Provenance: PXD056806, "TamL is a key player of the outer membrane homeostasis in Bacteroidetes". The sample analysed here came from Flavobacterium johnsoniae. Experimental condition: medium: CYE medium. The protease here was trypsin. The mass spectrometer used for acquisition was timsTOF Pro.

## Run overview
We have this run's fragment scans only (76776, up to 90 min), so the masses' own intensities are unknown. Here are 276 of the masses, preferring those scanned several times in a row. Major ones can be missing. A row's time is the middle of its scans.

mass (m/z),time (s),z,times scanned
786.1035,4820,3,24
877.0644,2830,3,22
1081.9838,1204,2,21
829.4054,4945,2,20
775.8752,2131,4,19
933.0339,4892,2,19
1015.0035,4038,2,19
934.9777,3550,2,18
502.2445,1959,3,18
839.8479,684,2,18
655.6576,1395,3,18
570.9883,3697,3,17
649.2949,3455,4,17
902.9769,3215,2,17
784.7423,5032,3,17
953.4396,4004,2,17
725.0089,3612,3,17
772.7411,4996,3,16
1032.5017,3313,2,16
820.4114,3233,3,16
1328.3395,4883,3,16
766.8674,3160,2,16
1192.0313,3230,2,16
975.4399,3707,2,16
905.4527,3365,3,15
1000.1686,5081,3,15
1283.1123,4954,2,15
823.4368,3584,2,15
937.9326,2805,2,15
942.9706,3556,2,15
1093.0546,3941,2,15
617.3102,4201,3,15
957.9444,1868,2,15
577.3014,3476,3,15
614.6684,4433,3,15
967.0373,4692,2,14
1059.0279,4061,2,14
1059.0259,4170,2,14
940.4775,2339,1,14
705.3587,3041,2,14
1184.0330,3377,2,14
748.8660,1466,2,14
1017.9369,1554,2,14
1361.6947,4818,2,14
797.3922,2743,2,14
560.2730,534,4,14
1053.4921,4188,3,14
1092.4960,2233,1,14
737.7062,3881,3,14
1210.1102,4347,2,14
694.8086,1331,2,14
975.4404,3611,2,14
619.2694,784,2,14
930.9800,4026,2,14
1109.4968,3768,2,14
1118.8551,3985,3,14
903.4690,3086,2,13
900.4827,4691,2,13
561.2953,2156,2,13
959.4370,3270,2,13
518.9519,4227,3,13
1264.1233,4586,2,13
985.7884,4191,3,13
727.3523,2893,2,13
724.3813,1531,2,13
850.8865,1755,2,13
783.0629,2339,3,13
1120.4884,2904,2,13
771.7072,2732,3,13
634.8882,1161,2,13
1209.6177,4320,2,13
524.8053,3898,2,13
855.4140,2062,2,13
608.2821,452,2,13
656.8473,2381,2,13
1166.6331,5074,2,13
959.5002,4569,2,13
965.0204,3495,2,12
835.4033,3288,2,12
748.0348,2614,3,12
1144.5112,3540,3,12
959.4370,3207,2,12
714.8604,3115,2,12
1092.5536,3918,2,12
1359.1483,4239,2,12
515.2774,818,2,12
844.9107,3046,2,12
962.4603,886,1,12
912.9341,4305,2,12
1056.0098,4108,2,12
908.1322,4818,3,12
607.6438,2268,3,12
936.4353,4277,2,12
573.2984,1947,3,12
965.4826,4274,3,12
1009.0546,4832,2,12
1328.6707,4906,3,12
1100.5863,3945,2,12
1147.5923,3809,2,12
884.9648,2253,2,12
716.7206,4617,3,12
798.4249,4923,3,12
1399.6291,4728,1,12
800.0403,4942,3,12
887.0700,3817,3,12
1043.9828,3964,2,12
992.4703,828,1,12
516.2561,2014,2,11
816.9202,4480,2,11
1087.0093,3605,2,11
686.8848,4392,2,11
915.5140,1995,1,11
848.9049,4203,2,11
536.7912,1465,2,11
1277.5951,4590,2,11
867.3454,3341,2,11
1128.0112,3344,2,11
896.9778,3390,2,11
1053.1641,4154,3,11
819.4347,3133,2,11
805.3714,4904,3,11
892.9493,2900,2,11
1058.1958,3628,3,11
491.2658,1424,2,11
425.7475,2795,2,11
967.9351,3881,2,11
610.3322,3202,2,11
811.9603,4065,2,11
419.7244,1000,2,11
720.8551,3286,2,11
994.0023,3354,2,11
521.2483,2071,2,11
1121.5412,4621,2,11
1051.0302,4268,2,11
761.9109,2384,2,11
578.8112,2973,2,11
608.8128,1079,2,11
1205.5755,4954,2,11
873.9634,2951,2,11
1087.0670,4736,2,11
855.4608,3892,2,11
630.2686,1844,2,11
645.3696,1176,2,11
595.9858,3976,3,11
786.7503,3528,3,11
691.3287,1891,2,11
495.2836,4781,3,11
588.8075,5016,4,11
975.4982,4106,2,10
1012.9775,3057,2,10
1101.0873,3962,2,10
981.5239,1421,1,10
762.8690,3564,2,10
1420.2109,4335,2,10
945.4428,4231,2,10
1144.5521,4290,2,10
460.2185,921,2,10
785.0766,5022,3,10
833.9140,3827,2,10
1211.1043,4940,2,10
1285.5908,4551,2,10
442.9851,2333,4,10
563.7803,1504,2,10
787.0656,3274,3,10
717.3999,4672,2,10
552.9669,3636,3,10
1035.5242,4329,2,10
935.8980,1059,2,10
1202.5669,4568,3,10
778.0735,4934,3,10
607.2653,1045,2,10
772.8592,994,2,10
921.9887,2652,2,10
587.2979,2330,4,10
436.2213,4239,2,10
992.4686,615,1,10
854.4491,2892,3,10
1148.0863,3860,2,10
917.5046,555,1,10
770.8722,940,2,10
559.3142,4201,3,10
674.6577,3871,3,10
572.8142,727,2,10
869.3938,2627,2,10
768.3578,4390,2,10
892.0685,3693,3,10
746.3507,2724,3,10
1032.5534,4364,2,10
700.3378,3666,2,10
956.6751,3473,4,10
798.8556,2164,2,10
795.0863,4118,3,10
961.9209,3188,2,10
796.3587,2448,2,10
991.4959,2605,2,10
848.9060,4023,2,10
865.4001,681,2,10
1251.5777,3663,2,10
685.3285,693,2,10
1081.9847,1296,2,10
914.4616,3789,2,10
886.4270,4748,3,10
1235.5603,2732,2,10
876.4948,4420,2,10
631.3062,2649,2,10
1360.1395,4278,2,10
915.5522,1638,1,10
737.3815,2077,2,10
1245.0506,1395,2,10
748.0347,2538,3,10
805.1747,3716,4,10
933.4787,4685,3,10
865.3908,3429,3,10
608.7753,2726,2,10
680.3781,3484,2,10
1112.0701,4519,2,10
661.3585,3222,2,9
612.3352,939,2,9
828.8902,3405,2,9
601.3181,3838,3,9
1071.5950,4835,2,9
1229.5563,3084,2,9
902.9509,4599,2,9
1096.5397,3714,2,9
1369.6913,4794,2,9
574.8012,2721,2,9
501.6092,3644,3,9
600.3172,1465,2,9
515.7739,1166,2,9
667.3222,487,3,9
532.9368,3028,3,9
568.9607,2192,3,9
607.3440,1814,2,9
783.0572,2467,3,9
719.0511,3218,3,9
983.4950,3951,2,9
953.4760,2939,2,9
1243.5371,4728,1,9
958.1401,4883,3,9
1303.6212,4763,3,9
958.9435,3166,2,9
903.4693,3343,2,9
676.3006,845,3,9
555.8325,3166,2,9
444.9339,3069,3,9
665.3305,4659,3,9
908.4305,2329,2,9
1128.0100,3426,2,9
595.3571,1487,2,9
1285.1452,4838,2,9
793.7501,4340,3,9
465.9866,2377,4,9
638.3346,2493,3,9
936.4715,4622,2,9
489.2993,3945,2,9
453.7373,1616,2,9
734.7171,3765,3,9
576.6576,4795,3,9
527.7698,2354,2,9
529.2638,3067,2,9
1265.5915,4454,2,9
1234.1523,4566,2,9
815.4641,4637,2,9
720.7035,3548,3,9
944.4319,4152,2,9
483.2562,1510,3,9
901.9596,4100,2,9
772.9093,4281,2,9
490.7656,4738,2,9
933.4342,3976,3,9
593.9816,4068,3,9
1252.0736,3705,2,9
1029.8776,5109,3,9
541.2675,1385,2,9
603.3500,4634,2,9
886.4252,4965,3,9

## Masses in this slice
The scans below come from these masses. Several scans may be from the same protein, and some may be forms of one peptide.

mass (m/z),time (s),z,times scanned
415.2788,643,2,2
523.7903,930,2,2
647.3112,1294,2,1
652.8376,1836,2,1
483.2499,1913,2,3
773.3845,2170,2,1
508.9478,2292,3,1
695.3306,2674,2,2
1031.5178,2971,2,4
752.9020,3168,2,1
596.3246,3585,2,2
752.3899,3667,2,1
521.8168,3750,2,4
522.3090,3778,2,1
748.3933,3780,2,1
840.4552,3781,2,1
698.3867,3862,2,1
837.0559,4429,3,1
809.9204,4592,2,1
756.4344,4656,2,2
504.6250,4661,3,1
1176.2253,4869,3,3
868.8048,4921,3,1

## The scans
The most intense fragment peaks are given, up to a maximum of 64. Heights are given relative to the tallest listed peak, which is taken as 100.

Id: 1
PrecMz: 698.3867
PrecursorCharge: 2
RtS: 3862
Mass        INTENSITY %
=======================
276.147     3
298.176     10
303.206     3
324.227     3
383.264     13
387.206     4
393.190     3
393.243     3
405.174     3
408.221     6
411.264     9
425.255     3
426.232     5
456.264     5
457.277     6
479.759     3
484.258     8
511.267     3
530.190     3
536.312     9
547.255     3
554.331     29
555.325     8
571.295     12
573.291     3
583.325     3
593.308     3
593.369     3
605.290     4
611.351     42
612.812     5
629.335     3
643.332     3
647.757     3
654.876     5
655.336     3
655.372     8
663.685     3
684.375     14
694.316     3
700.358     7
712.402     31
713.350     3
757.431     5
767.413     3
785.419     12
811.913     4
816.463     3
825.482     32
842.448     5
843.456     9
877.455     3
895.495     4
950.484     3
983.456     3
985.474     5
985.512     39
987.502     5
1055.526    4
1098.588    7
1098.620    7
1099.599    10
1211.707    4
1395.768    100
Fragment assignments: y3 +VGK at 303.21 | y5 +PG at 457.28 | y6 +P at 554.33 | y7 +G at 611.35 | y8 +T at 712.40 | y9 +L at 825.48 | y10 +C[Carbamidomethyl] at 985.51 | y11 +I at 1098.59 | y13++ +PI at 654.88 | b3 +SPI at 298.18 | b4 +I at 411.26 | b5 +C[Carbamidomethyl] at 571.30 | b6 +L at 684.38 | b7 +T at 785.42 | b8 +G at 842.45 | y10-H2O++ at 484.26 | b4-H2O at 393.24 | b7-H2O at 767.41 | a4 at 383.26 | a7 at 757.43 | prec at 1395.77 | int. PII at 324.23 | int. IIC[Carbamidomethyl] at 387.21 | int. PPGVG at 408.22 | y11 13C at 1099.60
Best hit: SPIIC[Carbamidomethyl]LTGPPGVGK - very strong
Source protein: Lon protease (lon, A5FG89)

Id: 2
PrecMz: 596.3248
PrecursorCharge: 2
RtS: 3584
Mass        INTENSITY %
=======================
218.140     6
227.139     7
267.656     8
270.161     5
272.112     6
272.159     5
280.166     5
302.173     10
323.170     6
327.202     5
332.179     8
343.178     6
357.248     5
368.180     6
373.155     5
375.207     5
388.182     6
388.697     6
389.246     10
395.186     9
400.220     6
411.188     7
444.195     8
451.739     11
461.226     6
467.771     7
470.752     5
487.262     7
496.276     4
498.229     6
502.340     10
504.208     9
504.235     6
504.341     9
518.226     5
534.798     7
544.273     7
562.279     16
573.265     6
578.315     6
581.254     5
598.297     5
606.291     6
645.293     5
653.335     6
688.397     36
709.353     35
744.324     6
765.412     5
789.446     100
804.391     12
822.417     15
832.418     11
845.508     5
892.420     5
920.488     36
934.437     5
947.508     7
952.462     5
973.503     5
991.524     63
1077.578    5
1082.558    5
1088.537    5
Fragment assignments: y3 +TLR at 389.25 | y4 +I at 502.34 | y6 +GE at 688.40 | y7 +T at 789.45 | y8 +M at 920.49 | y9 +A at 991.52 | b3 +SLA at 272.16 | y8-H2O++ at 451.74 | y9-H2O at 973.50 | y9-H2O++ at 487.26
Best hit: SLAMTGEITLR - very strong
Source protein: Lon protease (lon, A5FG89)

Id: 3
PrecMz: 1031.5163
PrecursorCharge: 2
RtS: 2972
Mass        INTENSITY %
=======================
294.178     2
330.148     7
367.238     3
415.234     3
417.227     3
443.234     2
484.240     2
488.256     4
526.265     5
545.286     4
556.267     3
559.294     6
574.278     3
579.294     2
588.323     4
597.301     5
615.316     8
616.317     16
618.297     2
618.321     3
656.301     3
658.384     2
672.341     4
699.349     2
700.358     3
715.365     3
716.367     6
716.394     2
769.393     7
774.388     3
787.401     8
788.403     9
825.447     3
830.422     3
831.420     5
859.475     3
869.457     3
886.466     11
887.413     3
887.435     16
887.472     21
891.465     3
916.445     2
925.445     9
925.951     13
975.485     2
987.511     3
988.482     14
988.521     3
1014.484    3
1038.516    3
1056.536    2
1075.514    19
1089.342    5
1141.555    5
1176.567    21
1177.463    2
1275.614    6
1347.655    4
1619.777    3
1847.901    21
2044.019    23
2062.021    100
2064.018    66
Fragment assignments: y3 +QNR at 417.23 | y4 +A at 488.26 | y5 +A at 559.29 | y6 +G at 616.32 | y8 +DV at 830.42 | y9 +G at 887.44 | y10 +T at 988.48 | y11 +S at 1075.51 | y12 +T at 1176.57 | y13 +V at 1275.61 | y17 at 1619.78 | y19 +PM at 1847.90 | b4 at 443.23 | b6 +TA at 615.32 | b7 +T at 716.37 | b8 +A at 787.40 | b9 +V at 886.47 | b10 +T at 987.51 | b14 at 1347.66 | y15-H2O++ at 715.37 | b3-H2O at 294.18 | b5-H2O at 526.27 | b6-H2O at 597.30 | b8-H2O at 769.39 | b11-H2O at 1056.54 | prec at 2062.02 | int. TPM at 330.15
Best hit: ITPMTATAVTSTGDVGAAQNR - very strong
Source protein: Lipopolysaccharide-assembly (SAMN05444388_10149, A0A1M6RY98)

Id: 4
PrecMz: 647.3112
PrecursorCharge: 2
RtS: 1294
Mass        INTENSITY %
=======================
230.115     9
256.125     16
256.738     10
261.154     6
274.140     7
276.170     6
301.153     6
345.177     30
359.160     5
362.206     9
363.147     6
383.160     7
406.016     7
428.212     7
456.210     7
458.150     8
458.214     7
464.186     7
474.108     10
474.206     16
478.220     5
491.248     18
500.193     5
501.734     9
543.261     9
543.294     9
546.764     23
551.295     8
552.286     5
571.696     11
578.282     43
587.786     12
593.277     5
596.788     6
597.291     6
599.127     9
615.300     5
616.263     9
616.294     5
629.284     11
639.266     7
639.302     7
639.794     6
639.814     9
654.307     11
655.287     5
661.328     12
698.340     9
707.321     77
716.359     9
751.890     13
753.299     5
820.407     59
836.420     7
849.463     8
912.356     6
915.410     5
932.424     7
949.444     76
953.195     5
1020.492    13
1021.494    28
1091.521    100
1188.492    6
Fragment assignments: y3 +GGK at 261.15 | y4 +T at 362.21 | y5 +E at 491.25 | y6 +S at 578.28 | y7 +E at 707.32 | y8 +L at 820.41 | y9 +E at 949.44 | y10 +A at 1020.49 | y11 +A at 1091.52 | y12++ +T at 596.79 | b3 +TTA at 274.14 | b4 +A at 345.18 | b7 +ELE at 716.36 | b9 +SE at 932.42 | y10-H2O++ at 501.73 | y12-H2O++ at 587.79 | b3-H2O at 256.13 | b5-H2O at 456.21 | b7-H2O at 698.34 | y12++ 13C at 597.29
Best hit: TTAAELESETGGK - very strong
Source protein: NAD(P)-dependent dehydrogenase, short-chain alcohol dehydrogenase family (SAMN05444388_102648, A0A1M5JR49)

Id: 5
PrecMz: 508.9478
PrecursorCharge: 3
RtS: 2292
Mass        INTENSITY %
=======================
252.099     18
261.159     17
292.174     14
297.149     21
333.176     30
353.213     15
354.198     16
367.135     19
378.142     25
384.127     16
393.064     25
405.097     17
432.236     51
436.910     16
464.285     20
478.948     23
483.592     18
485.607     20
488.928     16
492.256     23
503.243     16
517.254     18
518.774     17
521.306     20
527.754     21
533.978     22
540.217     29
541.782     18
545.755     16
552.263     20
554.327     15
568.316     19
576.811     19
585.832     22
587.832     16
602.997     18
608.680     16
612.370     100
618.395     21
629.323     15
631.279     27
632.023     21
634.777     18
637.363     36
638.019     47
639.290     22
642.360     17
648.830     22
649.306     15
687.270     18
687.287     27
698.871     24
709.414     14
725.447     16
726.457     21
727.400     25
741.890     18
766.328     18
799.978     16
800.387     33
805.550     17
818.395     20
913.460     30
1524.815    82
Fragment assignments: y2 +NK at 261.16 | y5 +C[Carbamidomethyl]HE at 687.29 | y6 +L at 800.39 | y7 +I at 913.46 | y11++ at 698.87 | y12++ +G at 727.40 | b6 at 612.37 | b7 +I at 725.45 | b10++ +LC[Carbamidomethyl]H at 568.32 | b4-NH3 at 353.21 | prec at 1524.82
Best hit: AGIKEIILC[Carbamidomethyl]HENK - very strong
Source protein: Lon protease (lon, A5FG89)

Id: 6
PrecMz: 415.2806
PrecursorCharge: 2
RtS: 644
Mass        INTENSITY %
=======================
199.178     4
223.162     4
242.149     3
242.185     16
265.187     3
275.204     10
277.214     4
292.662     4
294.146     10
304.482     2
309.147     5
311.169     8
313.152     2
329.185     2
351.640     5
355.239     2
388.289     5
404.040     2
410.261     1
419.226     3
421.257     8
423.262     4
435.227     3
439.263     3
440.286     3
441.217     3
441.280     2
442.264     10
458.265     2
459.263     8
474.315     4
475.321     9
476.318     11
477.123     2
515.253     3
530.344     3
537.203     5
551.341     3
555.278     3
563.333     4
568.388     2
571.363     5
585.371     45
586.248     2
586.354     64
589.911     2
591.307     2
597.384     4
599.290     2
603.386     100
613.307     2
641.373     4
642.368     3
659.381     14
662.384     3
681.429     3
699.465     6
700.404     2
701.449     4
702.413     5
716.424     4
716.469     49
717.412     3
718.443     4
Fragment assignments: y2 +KK at 275.20 | y3 +L at 388.29 | y4 +S at 475.32 | y5 +Q at 603.39 | y6 +I at 716.47 | b3 +IIQ at 355.24 | b4 +S at 442.26 | y5-H2O at 585.37 | y5-NH3 at 586.35 | a2 at 199.18 | int. IQ at 242.15 | int. LK at 242.19
Best hit: IIQSLKK - moderate or LLQSIKK - very weak
These differ only by I and L, which have the same mass.
Source protein: Lon protease (lon, A5FG89)

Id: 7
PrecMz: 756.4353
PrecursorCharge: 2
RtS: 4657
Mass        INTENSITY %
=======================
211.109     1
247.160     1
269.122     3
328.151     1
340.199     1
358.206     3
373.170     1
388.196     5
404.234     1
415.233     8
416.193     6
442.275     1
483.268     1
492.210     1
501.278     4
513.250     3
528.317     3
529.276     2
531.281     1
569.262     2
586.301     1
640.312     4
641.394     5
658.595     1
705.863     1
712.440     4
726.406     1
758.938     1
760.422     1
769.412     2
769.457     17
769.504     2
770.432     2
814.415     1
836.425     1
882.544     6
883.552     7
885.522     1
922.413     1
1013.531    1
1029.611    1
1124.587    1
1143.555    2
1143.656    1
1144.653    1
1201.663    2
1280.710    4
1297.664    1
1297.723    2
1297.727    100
Fragment assignments: y4 at 358.21 | y5 +G at 415.23 | y6 +I at 528.32 | y7 +L at 641.39 | y8 +A at 712.44 | y9 +G at 769.46 | y10 +I at 882.54 | y11 +F at 1029.61 | y12 +N at 1143.66 | y14 +PG at 1297.73 | y4-H2O at 340.20 | y14-NH3 at 1280.71 | int. PGNF at 416.19 | int. PGNFI at 529.28 | int. PGNFIG at 586.30 | y12 13C at 1144.65
Best hit: TIPGNFIGALIGPGGK - very strong
Source protein: Polyribonucleotide nucleotidyltransferase (pnp, A5FJZ1)

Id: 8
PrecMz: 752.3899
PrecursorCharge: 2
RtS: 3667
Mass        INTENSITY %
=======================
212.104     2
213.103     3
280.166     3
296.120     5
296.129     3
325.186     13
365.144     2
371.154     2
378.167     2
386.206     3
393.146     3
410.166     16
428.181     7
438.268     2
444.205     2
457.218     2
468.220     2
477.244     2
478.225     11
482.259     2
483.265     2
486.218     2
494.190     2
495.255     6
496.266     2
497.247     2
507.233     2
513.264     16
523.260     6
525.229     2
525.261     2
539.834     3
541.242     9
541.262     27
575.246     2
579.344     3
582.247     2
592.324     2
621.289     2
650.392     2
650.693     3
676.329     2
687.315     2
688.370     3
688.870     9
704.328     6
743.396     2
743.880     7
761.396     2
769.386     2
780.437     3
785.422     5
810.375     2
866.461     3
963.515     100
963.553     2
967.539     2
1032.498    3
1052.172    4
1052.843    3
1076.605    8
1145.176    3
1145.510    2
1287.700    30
Fragment assignments: y5 at 579.34 | y6 +A at 650.39 | y8 +SE at 866.46 | y9 +P at 963.52 | y9++ at 482.26 | y10 +I at 1076.61 | y12 +PN at 1287.70 | b4 at 428.18 | b5 +I at 541.26 | b3-H2O at 296.12 | b4-H2O at 410.17 | b5-H2O at 523.26 | b6-NH3 at 621.29 | a5 at 513.26 | prec-H2O++ at 743.40 | prec-NH3++ at 743.88 | int. PN at 212.10 | int. PNI at 325.19 | int. PSEAT at 486.22
Best hit: ESPNIPSEATFAIK - strong
Source protein: Lon protease (lon, A5FG89)

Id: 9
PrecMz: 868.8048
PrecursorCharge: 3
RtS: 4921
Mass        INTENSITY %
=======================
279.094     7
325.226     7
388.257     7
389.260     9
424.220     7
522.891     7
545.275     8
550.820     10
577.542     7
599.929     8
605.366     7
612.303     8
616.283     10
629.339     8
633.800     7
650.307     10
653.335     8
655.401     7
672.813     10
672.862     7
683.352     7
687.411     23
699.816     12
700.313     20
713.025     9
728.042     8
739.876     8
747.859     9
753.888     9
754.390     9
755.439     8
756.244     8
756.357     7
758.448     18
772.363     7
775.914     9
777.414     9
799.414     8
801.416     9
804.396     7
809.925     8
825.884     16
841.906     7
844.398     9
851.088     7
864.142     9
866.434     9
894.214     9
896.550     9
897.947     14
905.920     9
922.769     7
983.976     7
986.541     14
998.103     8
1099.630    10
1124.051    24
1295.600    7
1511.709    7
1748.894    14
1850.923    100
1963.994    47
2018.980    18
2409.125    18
Fragment assignments: y4 at 388.26 | y7 +DIA at 687.41 | y8 +A at 758.45 | y10 +EV at 986.54 | y11 +L at 1099.63 | y13++ +PL at 655.40 | b5 at 605.37 | b14++ at 809.93 | b14-NH3++ at 801.42
Best hit: TKVLYC[Carbamidomethyl]ETVSNPLLEVADIAGLAK - strong
Source protein: Cystathionine gamma-synthase (Fjoh_2131, A5FI08)

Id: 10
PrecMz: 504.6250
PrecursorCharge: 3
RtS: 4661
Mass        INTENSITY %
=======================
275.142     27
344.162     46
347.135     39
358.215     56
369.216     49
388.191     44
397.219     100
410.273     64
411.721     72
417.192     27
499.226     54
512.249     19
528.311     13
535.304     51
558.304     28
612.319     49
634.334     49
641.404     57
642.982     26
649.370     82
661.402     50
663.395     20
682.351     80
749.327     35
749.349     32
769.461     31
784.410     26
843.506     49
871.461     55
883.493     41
Same neutral mass as scan 7, in a different charge state and at about the same time. Recurring here: that scan's y4, y6, y7 and y9.
Fragment assignments: y4 at 358.22 | y6 +IG at 528.31 | y7 +L at 641.40 | y9 +GA at 769.46 | y14++ at 649.37 | b4 at 369.22 | b9 at 871.46 | b6-H2O at 612.32
Best hit: TIPGNFIGALIGPGGK - strong
Source protein: Polyribonucleotide nucleotidyltransferase (pnp, A5FJZ1)

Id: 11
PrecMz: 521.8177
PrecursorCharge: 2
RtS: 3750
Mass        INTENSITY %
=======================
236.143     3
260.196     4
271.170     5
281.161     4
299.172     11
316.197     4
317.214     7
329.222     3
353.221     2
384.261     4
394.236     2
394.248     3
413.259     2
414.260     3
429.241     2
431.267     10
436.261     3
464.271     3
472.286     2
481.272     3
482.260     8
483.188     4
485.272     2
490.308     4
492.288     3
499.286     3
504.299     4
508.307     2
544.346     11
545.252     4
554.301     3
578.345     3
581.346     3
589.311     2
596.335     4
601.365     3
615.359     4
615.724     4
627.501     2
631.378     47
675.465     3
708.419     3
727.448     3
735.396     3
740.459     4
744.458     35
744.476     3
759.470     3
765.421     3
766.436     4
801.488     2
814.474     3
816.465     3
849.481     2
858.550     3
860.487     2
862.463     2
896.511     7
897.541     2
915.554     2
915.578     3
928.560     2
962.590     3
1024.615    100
Fragment assignments: y2 +LK at 260.20 | y3 +G at 317.21 | y4 +N at 431.27 | y5 +I at 544.35 | y6 +S at 631.38 | y6++ at 316.20 | y7 +L at 744.46 | b3 +QGL at 299.17 | b5 +LS at 499.29 | b9 at 896.51 | y7-NH3 at 727.45 | y9-NH3 at 897.54 | b3-H2O at 281.16 | b4-H2O at 394.25 | b5-H2O at 481.27 | b5-NH3 at 482.26 | b8-H2O at 765.42
Best hit: QGLLSINGLK - very strong
Source protein: Lon protease (lon, A5FG89)

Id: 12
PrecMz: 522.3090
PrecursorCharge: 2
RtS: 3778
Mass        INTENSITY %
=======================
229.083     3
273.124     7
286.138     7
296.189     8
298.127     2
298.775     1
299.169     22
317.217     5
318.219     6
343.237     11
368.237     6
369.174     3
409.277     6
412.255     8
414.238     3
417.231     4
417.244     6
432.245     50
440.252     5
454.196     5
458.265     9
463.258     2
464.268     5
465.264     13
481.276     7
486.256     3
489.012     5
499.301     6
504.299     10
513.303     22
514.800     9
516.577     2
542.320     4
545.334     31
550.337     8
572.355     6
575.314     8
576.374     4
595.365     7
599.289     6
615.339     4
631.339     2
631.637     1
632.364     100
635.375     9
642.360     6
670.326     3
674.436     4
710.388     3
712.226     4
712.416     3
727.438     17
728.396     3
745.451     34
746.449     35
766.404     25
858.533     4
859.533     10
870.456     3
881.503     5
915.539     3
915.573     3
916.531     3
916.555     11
Relative to scan 11, this peptide measures about 0.98 Da heavier. Recurring here: that scan's b3 and y3. Moved by the same mass: scan 11's y4 to 432.25, y5 to 545.33, y6 to 632.36, y7 to 745.45.
Fragment assignments: y3 +GLK at 317.22 | y4 +N[Deamidated] at 432.25 | y5 +I at 545.33 | y6 +S at 632.36 | y7 +L at 745.45 | y8 +L at 858.53 | y9 +G at 915.54 | b3 +QGL at 299.17 | b4 +L at 412.26 | y6-NH3 at 615.34 | y7-H2O at 727.44 | b5-H2O at 481.28 | b8-H2O at 766.40 | prec-H2O++ at 513.30 | int. IN[Deamidated]G at 286.14
Best hit: QGLLSIN[Deamidated]GLK - very strong
Source protein: Lon protease (lon, A5FG89)

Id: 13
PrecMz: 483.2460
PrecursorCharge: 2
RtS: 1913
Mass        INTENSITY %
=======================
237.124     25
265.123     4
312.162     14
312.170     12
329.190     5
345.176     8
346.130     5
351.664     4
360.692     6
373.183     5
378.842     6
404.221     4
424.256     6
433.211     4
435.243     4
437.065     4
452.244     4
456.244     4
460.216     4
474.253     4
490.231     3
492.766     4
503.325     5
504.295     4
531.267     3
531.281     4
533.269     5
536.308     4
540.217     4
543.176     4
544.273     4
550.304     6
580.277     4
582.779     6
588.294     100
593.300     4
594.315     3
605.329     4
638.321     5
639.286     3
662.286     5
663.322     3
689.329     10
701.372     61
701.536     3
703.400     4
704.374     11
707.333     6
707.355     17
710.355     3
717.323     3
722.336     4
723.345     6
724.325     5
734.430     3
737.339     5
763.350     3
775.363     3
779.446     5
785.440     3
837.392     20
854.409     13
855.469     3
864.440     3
Fragment assignments: y3 +PGR at 329.19 | y5 +AM at 531.27 | y6 +G at 588.29 | y7 +I at 701.37 | y8 +Y at 864.44 | b2 +TY at 265.12 | y3-NH3 at 312.17 | a2 at 237.12
Best hit: TYIGAMPGR - very strong
Source protein: Lon protease (lon, A5FG89)

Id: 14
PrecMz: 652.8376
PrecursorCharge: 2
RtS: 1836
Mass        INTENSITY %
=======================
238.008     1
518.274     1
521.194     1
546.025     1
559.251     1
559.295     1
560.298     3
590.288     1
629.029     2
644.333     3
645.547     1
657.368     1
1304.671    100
Fragment assignments: y4 at 559.30 | b4 at 518.27 | prec-NH3++ at 644.33 | prec at 1304.67
Best hit: VRFDLDQQQR - weak
Source protein: Lon protease (lon, A5FG89), if the peptide is right

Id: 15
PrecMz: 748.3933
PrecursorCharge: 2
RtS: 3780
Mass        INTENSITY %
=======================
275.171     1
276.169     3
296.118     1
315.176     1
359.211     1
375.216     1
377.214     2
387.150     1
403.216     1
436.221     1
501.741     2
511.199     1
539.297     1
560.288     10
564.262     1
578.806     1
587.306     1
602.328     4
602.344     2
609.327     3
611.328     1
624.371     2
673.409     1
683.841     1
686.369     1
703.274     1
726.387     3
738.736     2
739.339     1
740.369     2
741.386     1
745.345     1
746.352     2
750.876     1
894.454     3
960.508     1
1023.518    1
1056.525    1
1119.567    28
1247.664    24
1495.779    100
Fragment assignments: y5 at 609.33 | y8 +VGE at 894.45 | y10 +PQ at 1119.57 | y10++ at 560.29 | y11 +K at 1247.66 | b3 +TFK at 377.21 | b5 +PQ at 602.33 | b3-H2O at 359.21 | b7-NH3 at 741.39 | prec at 1495.78
Best hit: TFKPQVGEAYEVK - strong
Source protein: Polyribonucleotide nucleotidyltransferase (pnp, A5FJZ1)

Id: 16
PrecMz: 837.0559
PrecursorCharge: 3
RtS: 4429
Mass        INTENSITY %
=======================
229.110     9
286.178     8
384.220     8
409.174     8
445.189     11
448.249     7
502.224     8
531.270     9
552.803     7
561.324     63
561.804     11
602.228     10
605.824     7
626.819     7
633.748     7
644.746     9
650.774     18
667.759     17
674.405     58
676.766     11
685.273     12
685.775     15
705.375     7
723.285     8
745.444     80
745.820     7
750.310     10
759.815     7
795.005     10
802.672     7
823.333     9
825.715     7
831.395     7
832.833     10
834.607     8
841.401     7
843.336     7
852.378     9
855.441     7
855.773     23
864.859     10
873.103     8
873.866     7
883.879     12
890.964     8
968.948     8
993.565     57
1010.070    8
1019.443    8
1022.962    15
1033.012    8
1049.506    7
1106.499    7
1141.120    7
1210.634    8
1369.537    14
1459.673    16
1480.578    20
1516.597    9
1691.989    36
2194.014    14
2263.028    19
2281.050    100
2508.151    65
Fragment assignments: y5 at 561.32 | y6 +I at 674.41 | y7 +A at 745.44 | y9 +FT at 993.57 | y10++ +E at 561.80 | y19 at 2194.01 | y20 +S at 2281.05 | b4 at 445.19 | b11++ at 650.77 | b13 +SE at 1516.60 | y10-H2O++ at 552.80 | y20-H2O at 2263.03 | b12-H2O at 1369.54 | b12-H2O++ at 685.27 | b12-NH3++ at 685.78 | b14-H2O++ at 823.33 | b15-H2O++ at 873.87 | b18-NH3++ at 1022.96 | prec-NH3+++ at 831.40 | int. TAI at 286.18 | int. SEER at 502.22
Best hit: EVSEERPDENDSEFTAILDSVK - strong
Source protein: Lon protease (lon, A5FG89)

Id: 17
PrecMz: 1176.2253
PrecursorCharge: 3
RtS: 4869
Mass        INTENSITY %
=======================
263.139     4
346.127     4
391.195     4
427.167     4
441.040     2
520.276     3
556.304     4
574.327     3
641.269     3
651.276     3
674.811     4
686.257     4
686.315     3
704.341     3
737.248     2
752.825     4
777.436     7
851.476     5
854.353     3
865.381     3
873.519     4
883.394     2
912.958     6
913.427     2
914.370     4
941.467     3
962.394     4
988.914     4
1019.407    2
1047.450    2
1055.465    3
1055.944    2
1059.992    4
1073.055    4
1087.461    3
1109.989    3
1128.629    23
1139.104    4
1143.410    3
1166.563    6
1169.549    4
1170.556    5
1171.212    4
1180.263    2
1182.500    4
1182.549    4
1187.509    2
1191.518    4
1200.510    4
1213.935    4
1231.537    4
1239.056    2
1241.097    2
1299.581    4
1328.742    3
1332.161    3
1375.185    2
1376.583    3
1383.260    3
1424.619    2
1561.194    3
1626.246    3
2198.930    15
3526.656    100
Fragment assignments: y5 at 574.33 | y8 +SVL at 873.52 | y11 +PTG at 1128.63 | y13 +SL at 1328.74 | y16++ +PGA at 777.44 | b3 +ETD at 346.13 | b6 +DFE at 737.25 | b8 +KP at 962.39 | b18 at 2198.93 | y5-H2O at 556.30 | b17-NH3++ at 1055.94 | b20-NH3++ at 1191.52 | prec-NH3+++ at 1170.56 | prec at 3526.66
Best hit: ETDDFEKPFEFYYDFPGASLPTGSVLNEAIK - strong
Source protein: Lipopolysaccharide-assembly (SAMN05444388_10149, A0A1M6RY98)

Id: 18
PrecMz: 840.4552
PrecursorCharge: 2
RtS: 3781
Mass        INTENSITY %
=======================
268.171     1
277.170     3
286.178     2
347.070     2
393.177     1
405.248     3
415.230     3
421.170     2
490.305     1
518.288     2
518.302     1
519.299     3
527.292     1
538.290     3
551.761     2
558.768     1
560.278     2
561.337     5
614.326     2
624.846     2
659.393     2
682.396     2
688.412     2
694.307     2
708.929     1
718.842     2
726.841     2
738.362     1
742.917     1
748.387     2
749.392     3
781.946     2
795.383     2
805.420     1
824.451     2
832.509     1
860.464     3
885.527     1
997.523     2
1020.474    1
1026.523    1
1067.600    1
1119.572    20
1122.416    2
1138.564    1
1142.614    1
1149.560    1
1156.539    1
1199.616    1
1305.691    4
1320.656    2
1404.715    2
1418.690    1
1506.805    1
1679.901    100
Compared with scan 15, the neutral mass is about 184.12 Da heavier. Shared peaks include that scan's y10 and y10++. Moved by the same mass: scan 15's b3 to 561.34 (b5 here).
Fragment assignments: y4 at 538.29 | y6 +EA at 738.36 | y7 +G at 795.38 | y10 +PQV at 1119.57 | y10++ at 560.28 | y13++ +TFK at 748.39 | b3 +ALT at 286.18 | b5 +FK at 561.34 | b8 +PQV at 885.53 | b11 +GEA at 1142.61 | b12 +Y at 1305.69 | b4-H2O at 415.23 | b10-H2O++ at 527.29 | prec at 1679.90 | int. GEAY at 421.17
Best hit: ALTFKPQVGEAYEVK - very strong
Source protein: Polyribonucleotide nucleotidyltransferase (pnp, A5FJZ1)

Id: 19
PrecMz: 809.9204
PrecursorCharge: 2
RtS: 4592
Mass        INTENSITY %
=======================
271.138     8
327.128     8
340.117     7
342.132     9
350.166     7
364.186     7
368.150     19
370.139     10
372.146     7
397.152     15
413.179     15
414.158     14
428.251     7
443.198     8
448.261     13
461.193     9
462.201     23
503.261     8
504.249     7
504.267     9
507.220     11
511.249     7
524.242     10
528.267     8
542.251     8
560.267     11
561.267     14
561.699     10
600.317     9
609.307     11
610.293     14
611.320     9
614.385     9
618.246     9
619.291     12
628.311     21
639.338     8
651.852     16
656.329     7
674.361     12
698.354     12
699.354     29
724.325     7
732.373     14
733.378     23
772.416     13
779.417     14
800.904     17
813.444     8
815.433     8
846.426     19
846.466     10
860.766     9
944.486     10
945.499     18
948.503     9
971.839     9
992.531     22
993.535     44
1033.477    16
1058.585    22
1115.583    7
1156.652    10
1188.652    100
Fragment assignments: y4 at 504.27 | y5 +D at 619.29 | y6 +L at 732.37 | y8 +FI at 992.53 | y10 +PV at 1188.65 | y11++ +N at 651.85 | b11 at 1115.58 | b5-H2O at 413.18 | b5-NH3 at 414.16
Best hit: AGTSNPVFILDEIDK - strong
Source protein: Lon protease (lon, A5FG89)
Probable co-eluting peptide: ASSSQVLVFSYIGMK, 2+, precursor 808.92. Ions: y4 at 448.26 | b6 at 560.27 | y5 at 611.32 | y6 at 698.35 | b8 at 772.42 | y8 at 944.49

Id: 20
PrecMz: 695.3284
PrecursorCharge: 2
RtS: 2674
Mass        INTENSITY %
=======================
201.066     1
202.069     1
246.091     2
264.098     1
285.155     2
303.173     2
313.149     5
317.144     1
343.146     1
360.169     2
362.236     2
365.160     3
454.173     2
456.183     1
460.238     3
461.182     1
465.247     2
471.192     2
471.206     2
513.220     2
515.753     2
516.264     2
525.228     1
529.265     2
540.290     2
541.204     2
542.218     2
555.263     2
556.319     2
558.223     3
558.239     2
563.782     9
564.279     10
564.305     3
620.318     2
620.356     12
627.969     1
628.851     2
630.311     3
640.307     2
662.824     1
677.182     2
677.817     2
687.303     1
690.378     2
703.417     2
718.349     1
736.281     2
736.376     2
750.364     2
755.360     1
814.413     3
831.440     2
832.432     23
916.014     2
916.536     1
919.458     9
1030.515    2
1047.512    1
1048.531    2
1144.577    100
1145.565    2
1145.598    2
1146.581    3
Fragment assignments: y2 +QR at 303.17 | y5 +FGI at 620.36 | y7 +PD at 832.43 | y8 +S at 919.46 | y8++ at 460.24 | y9 +Q at 1047.51 | y10 +P at 1144.58 | b2 +MN at 246.09 | b3 +P at 343.15 | b4 +Q at 471.21 | b5 +S at 558.24 | y6-NH3 at 718.35 | y7-H2O at 814.41 | y9-NH3 at 1030.52 | y9-NH3++ at 515.75 | y10-H2O++ at 563.78 | y10-NH3++ at 564.28 | b4-NH3 at 454.17 | b5-NH3 at 541.20 | int. PQS at 313.15 | int. PQSPD at 525.23
Best hit: MNPQSPDFGIQR - strong
Source protein: Lon protease (lon, A5FG89)

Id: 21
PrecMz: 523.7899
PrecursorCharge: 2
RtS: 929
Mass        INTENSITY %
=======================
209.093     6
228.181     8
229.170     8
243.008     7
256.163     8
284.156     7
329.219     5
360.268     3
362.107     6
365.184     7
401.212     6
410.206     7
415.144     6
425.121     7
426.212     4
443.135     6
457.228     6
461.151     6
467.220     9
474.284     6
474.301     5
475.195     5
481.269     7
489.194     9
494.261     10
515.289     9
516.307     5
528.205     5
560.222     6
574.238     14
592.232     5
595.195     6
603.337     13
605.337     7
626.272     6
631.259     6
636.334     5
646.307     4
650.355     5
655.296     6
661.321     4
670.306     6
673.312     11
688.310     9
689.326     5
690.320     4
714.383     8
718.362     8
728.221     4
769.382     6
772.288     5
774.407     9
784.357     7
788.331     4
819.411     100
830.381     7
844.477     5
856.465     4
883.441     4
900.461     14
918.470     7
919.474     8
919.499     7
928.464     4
Fragment assignments: y4 at 474.28 | y5 +E at 603.34 | y6 +D at 718.36 | y7 +T at 819.41 | y7++ at 410.21 | y8 +V at 918.47 | b3 +KVT at 329.22 | b6 +DED at 688.31 | b8 +IV at 900.46 | b6-H2O at 670.31 | b7-NH3 at 784.36 | b8-NH3 at 883.44 | int. EDIV at 457.23 | int. TDED at 461.15 | y8 13C at 919.47
Best hit: KVTDEDIVK - very strong
Source protein: Lon protease (lon, A5FG89)

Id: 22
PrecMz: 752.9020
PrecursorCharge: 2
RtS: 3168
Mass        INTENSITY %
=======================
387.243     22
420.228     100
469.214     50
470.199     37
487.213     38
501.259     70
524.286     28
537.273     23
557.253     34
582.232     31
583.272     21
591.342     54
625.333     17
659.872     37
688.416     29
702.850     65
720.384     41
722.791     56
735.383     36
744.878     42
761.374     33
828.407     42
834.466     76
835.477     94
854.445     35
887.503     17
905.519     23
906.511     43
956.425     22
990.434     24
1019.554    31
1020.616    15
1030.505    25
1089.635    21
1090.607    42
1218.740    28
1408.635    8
Fragment assignments: y4 at 420.23 | y8 at 834.47 | y9 +A at 905.52 | y11 +AL at 1089.64 | y13++ +TQ at 659.87 | b5 at 487.21 | y9-H2O at 887.50 | b5-H2O at 469.21 | b5-NH3 at 470.20 | b6-NH3 at 583.27 | b9-NH3 at 854.45
Best hit: GETQALATVTLGTSR - strong
Source protein: Polyribonucleotide nucleotidyltransferase (pnp, A5FJZ1)

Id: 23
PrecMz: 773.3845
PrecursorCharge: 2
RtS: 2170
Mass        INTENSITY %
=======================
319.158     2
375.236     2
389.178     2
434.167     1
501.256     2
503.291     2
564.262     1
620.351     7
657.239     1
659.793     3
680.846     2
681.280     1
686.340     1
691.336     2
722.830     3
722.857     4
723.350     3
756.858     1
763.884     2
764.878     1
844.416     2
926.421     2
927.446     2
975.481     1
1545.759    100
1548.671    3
Fragment assignments: y5 at 620.35 | b8 at 926.42 | b12++ at 686.34 | prec-NH3++ at 764.88 | prec at 1545.76
Best hit: RMNPQSPDFGIQR - weak
Source protein: Lon protease (lon, A5FG89), if the peptide is right

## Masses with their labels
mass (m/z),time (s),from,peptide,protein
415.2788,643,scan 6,IIQSLKK (I or L uncertain),lon
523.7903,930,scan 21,KVTDEDIVK,lon
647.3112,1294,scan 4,TTAAELESETGGK,"NAD(P)-dependent dehydrogenase, short-chain alcohol dehydrogenase family (A0A1M5JR49)"
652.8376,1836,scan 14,VRFDLDQQQR (uncertain),"lon, if the peptide is right"
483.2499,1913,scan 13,TYIGAMPGR,lon
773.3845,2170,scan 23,RMNPQSPDFGIQR (uncertain),"lon, if the peptide is right"
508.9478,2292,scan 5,AGIKEIILC[Carbamidomethyl]HENK,lon
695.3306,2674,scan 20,MNPQSPDFGIQR,lon
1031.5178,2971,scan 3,ITPMTATAVTSTGDVGAAQNR,Lipopolysaccharide-assembly (A0A1M6RY98)
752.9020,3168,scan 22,GETQALATVTLGTSR,pnp
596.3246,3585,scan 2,SLAMTGEITLR,lon
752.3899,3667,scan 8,ESPNIPSEATFAIK,lon
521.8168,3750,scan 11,QGLLSINGLK,lon
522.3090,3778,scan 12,QGLLSIN[Deamidated]GLK,lon
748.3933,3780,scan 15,TFKPQVGEAYEVK,pnp
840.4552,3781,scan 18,ALTFKPQVGEAYEVK,pnp
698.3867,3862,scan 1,SPIIC[Carbamidomethyl]LTGPPGVGK,lon
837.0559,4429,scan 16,EVSEERPDENDSEFTAILDSVK,lon
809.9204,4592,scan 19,AGTSNPVFILDEIDK,lon
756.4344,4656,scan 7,TIPGNFIGALIGPGGK,pnp
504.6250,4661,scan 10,TIPGNFIGALIGPGGK,pnp
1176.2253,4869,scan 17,ETDDFEKPFEFYYDFPGASLPTGSVLNEAIK,Lipopolysaccharide-assembly (A0A1M6RY98)
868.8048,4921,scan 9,TKVLYC[Carbamidomethyl]ETVSNPLLEVADIAGLAK,Cystathionine gamma-synthase (A5FI08)

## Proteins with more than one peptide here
- Scans 1, 2, 5, 6, 8, 11, 12, 13, 16, 19, 20 and 21: 11 peptides of Lon protease (lon, A5FG89). These scans cover residues 149-170, 179-192, 216-225, 315-326, 383-396, 431-461, 603-611, 734-744 and 763-775 of its 817 residues. Scans 14 and 23 may belong here too.
- Scans 3 and 17: 2 peptides of Lipopolysaccharide-assembly (SAMN05444388_10149, A0A1M6RY98). These scans cover residues 89-109 and 124-154 of its 172 residues.
- Scans 7, 10, 15, 18 and 22: 4 peptides of Polyribonucleotide nucleotidyltransferase (pnp, A5FJZ1). These scans cover residues 353-367, 564-579 and 622-636 of its 714 residues.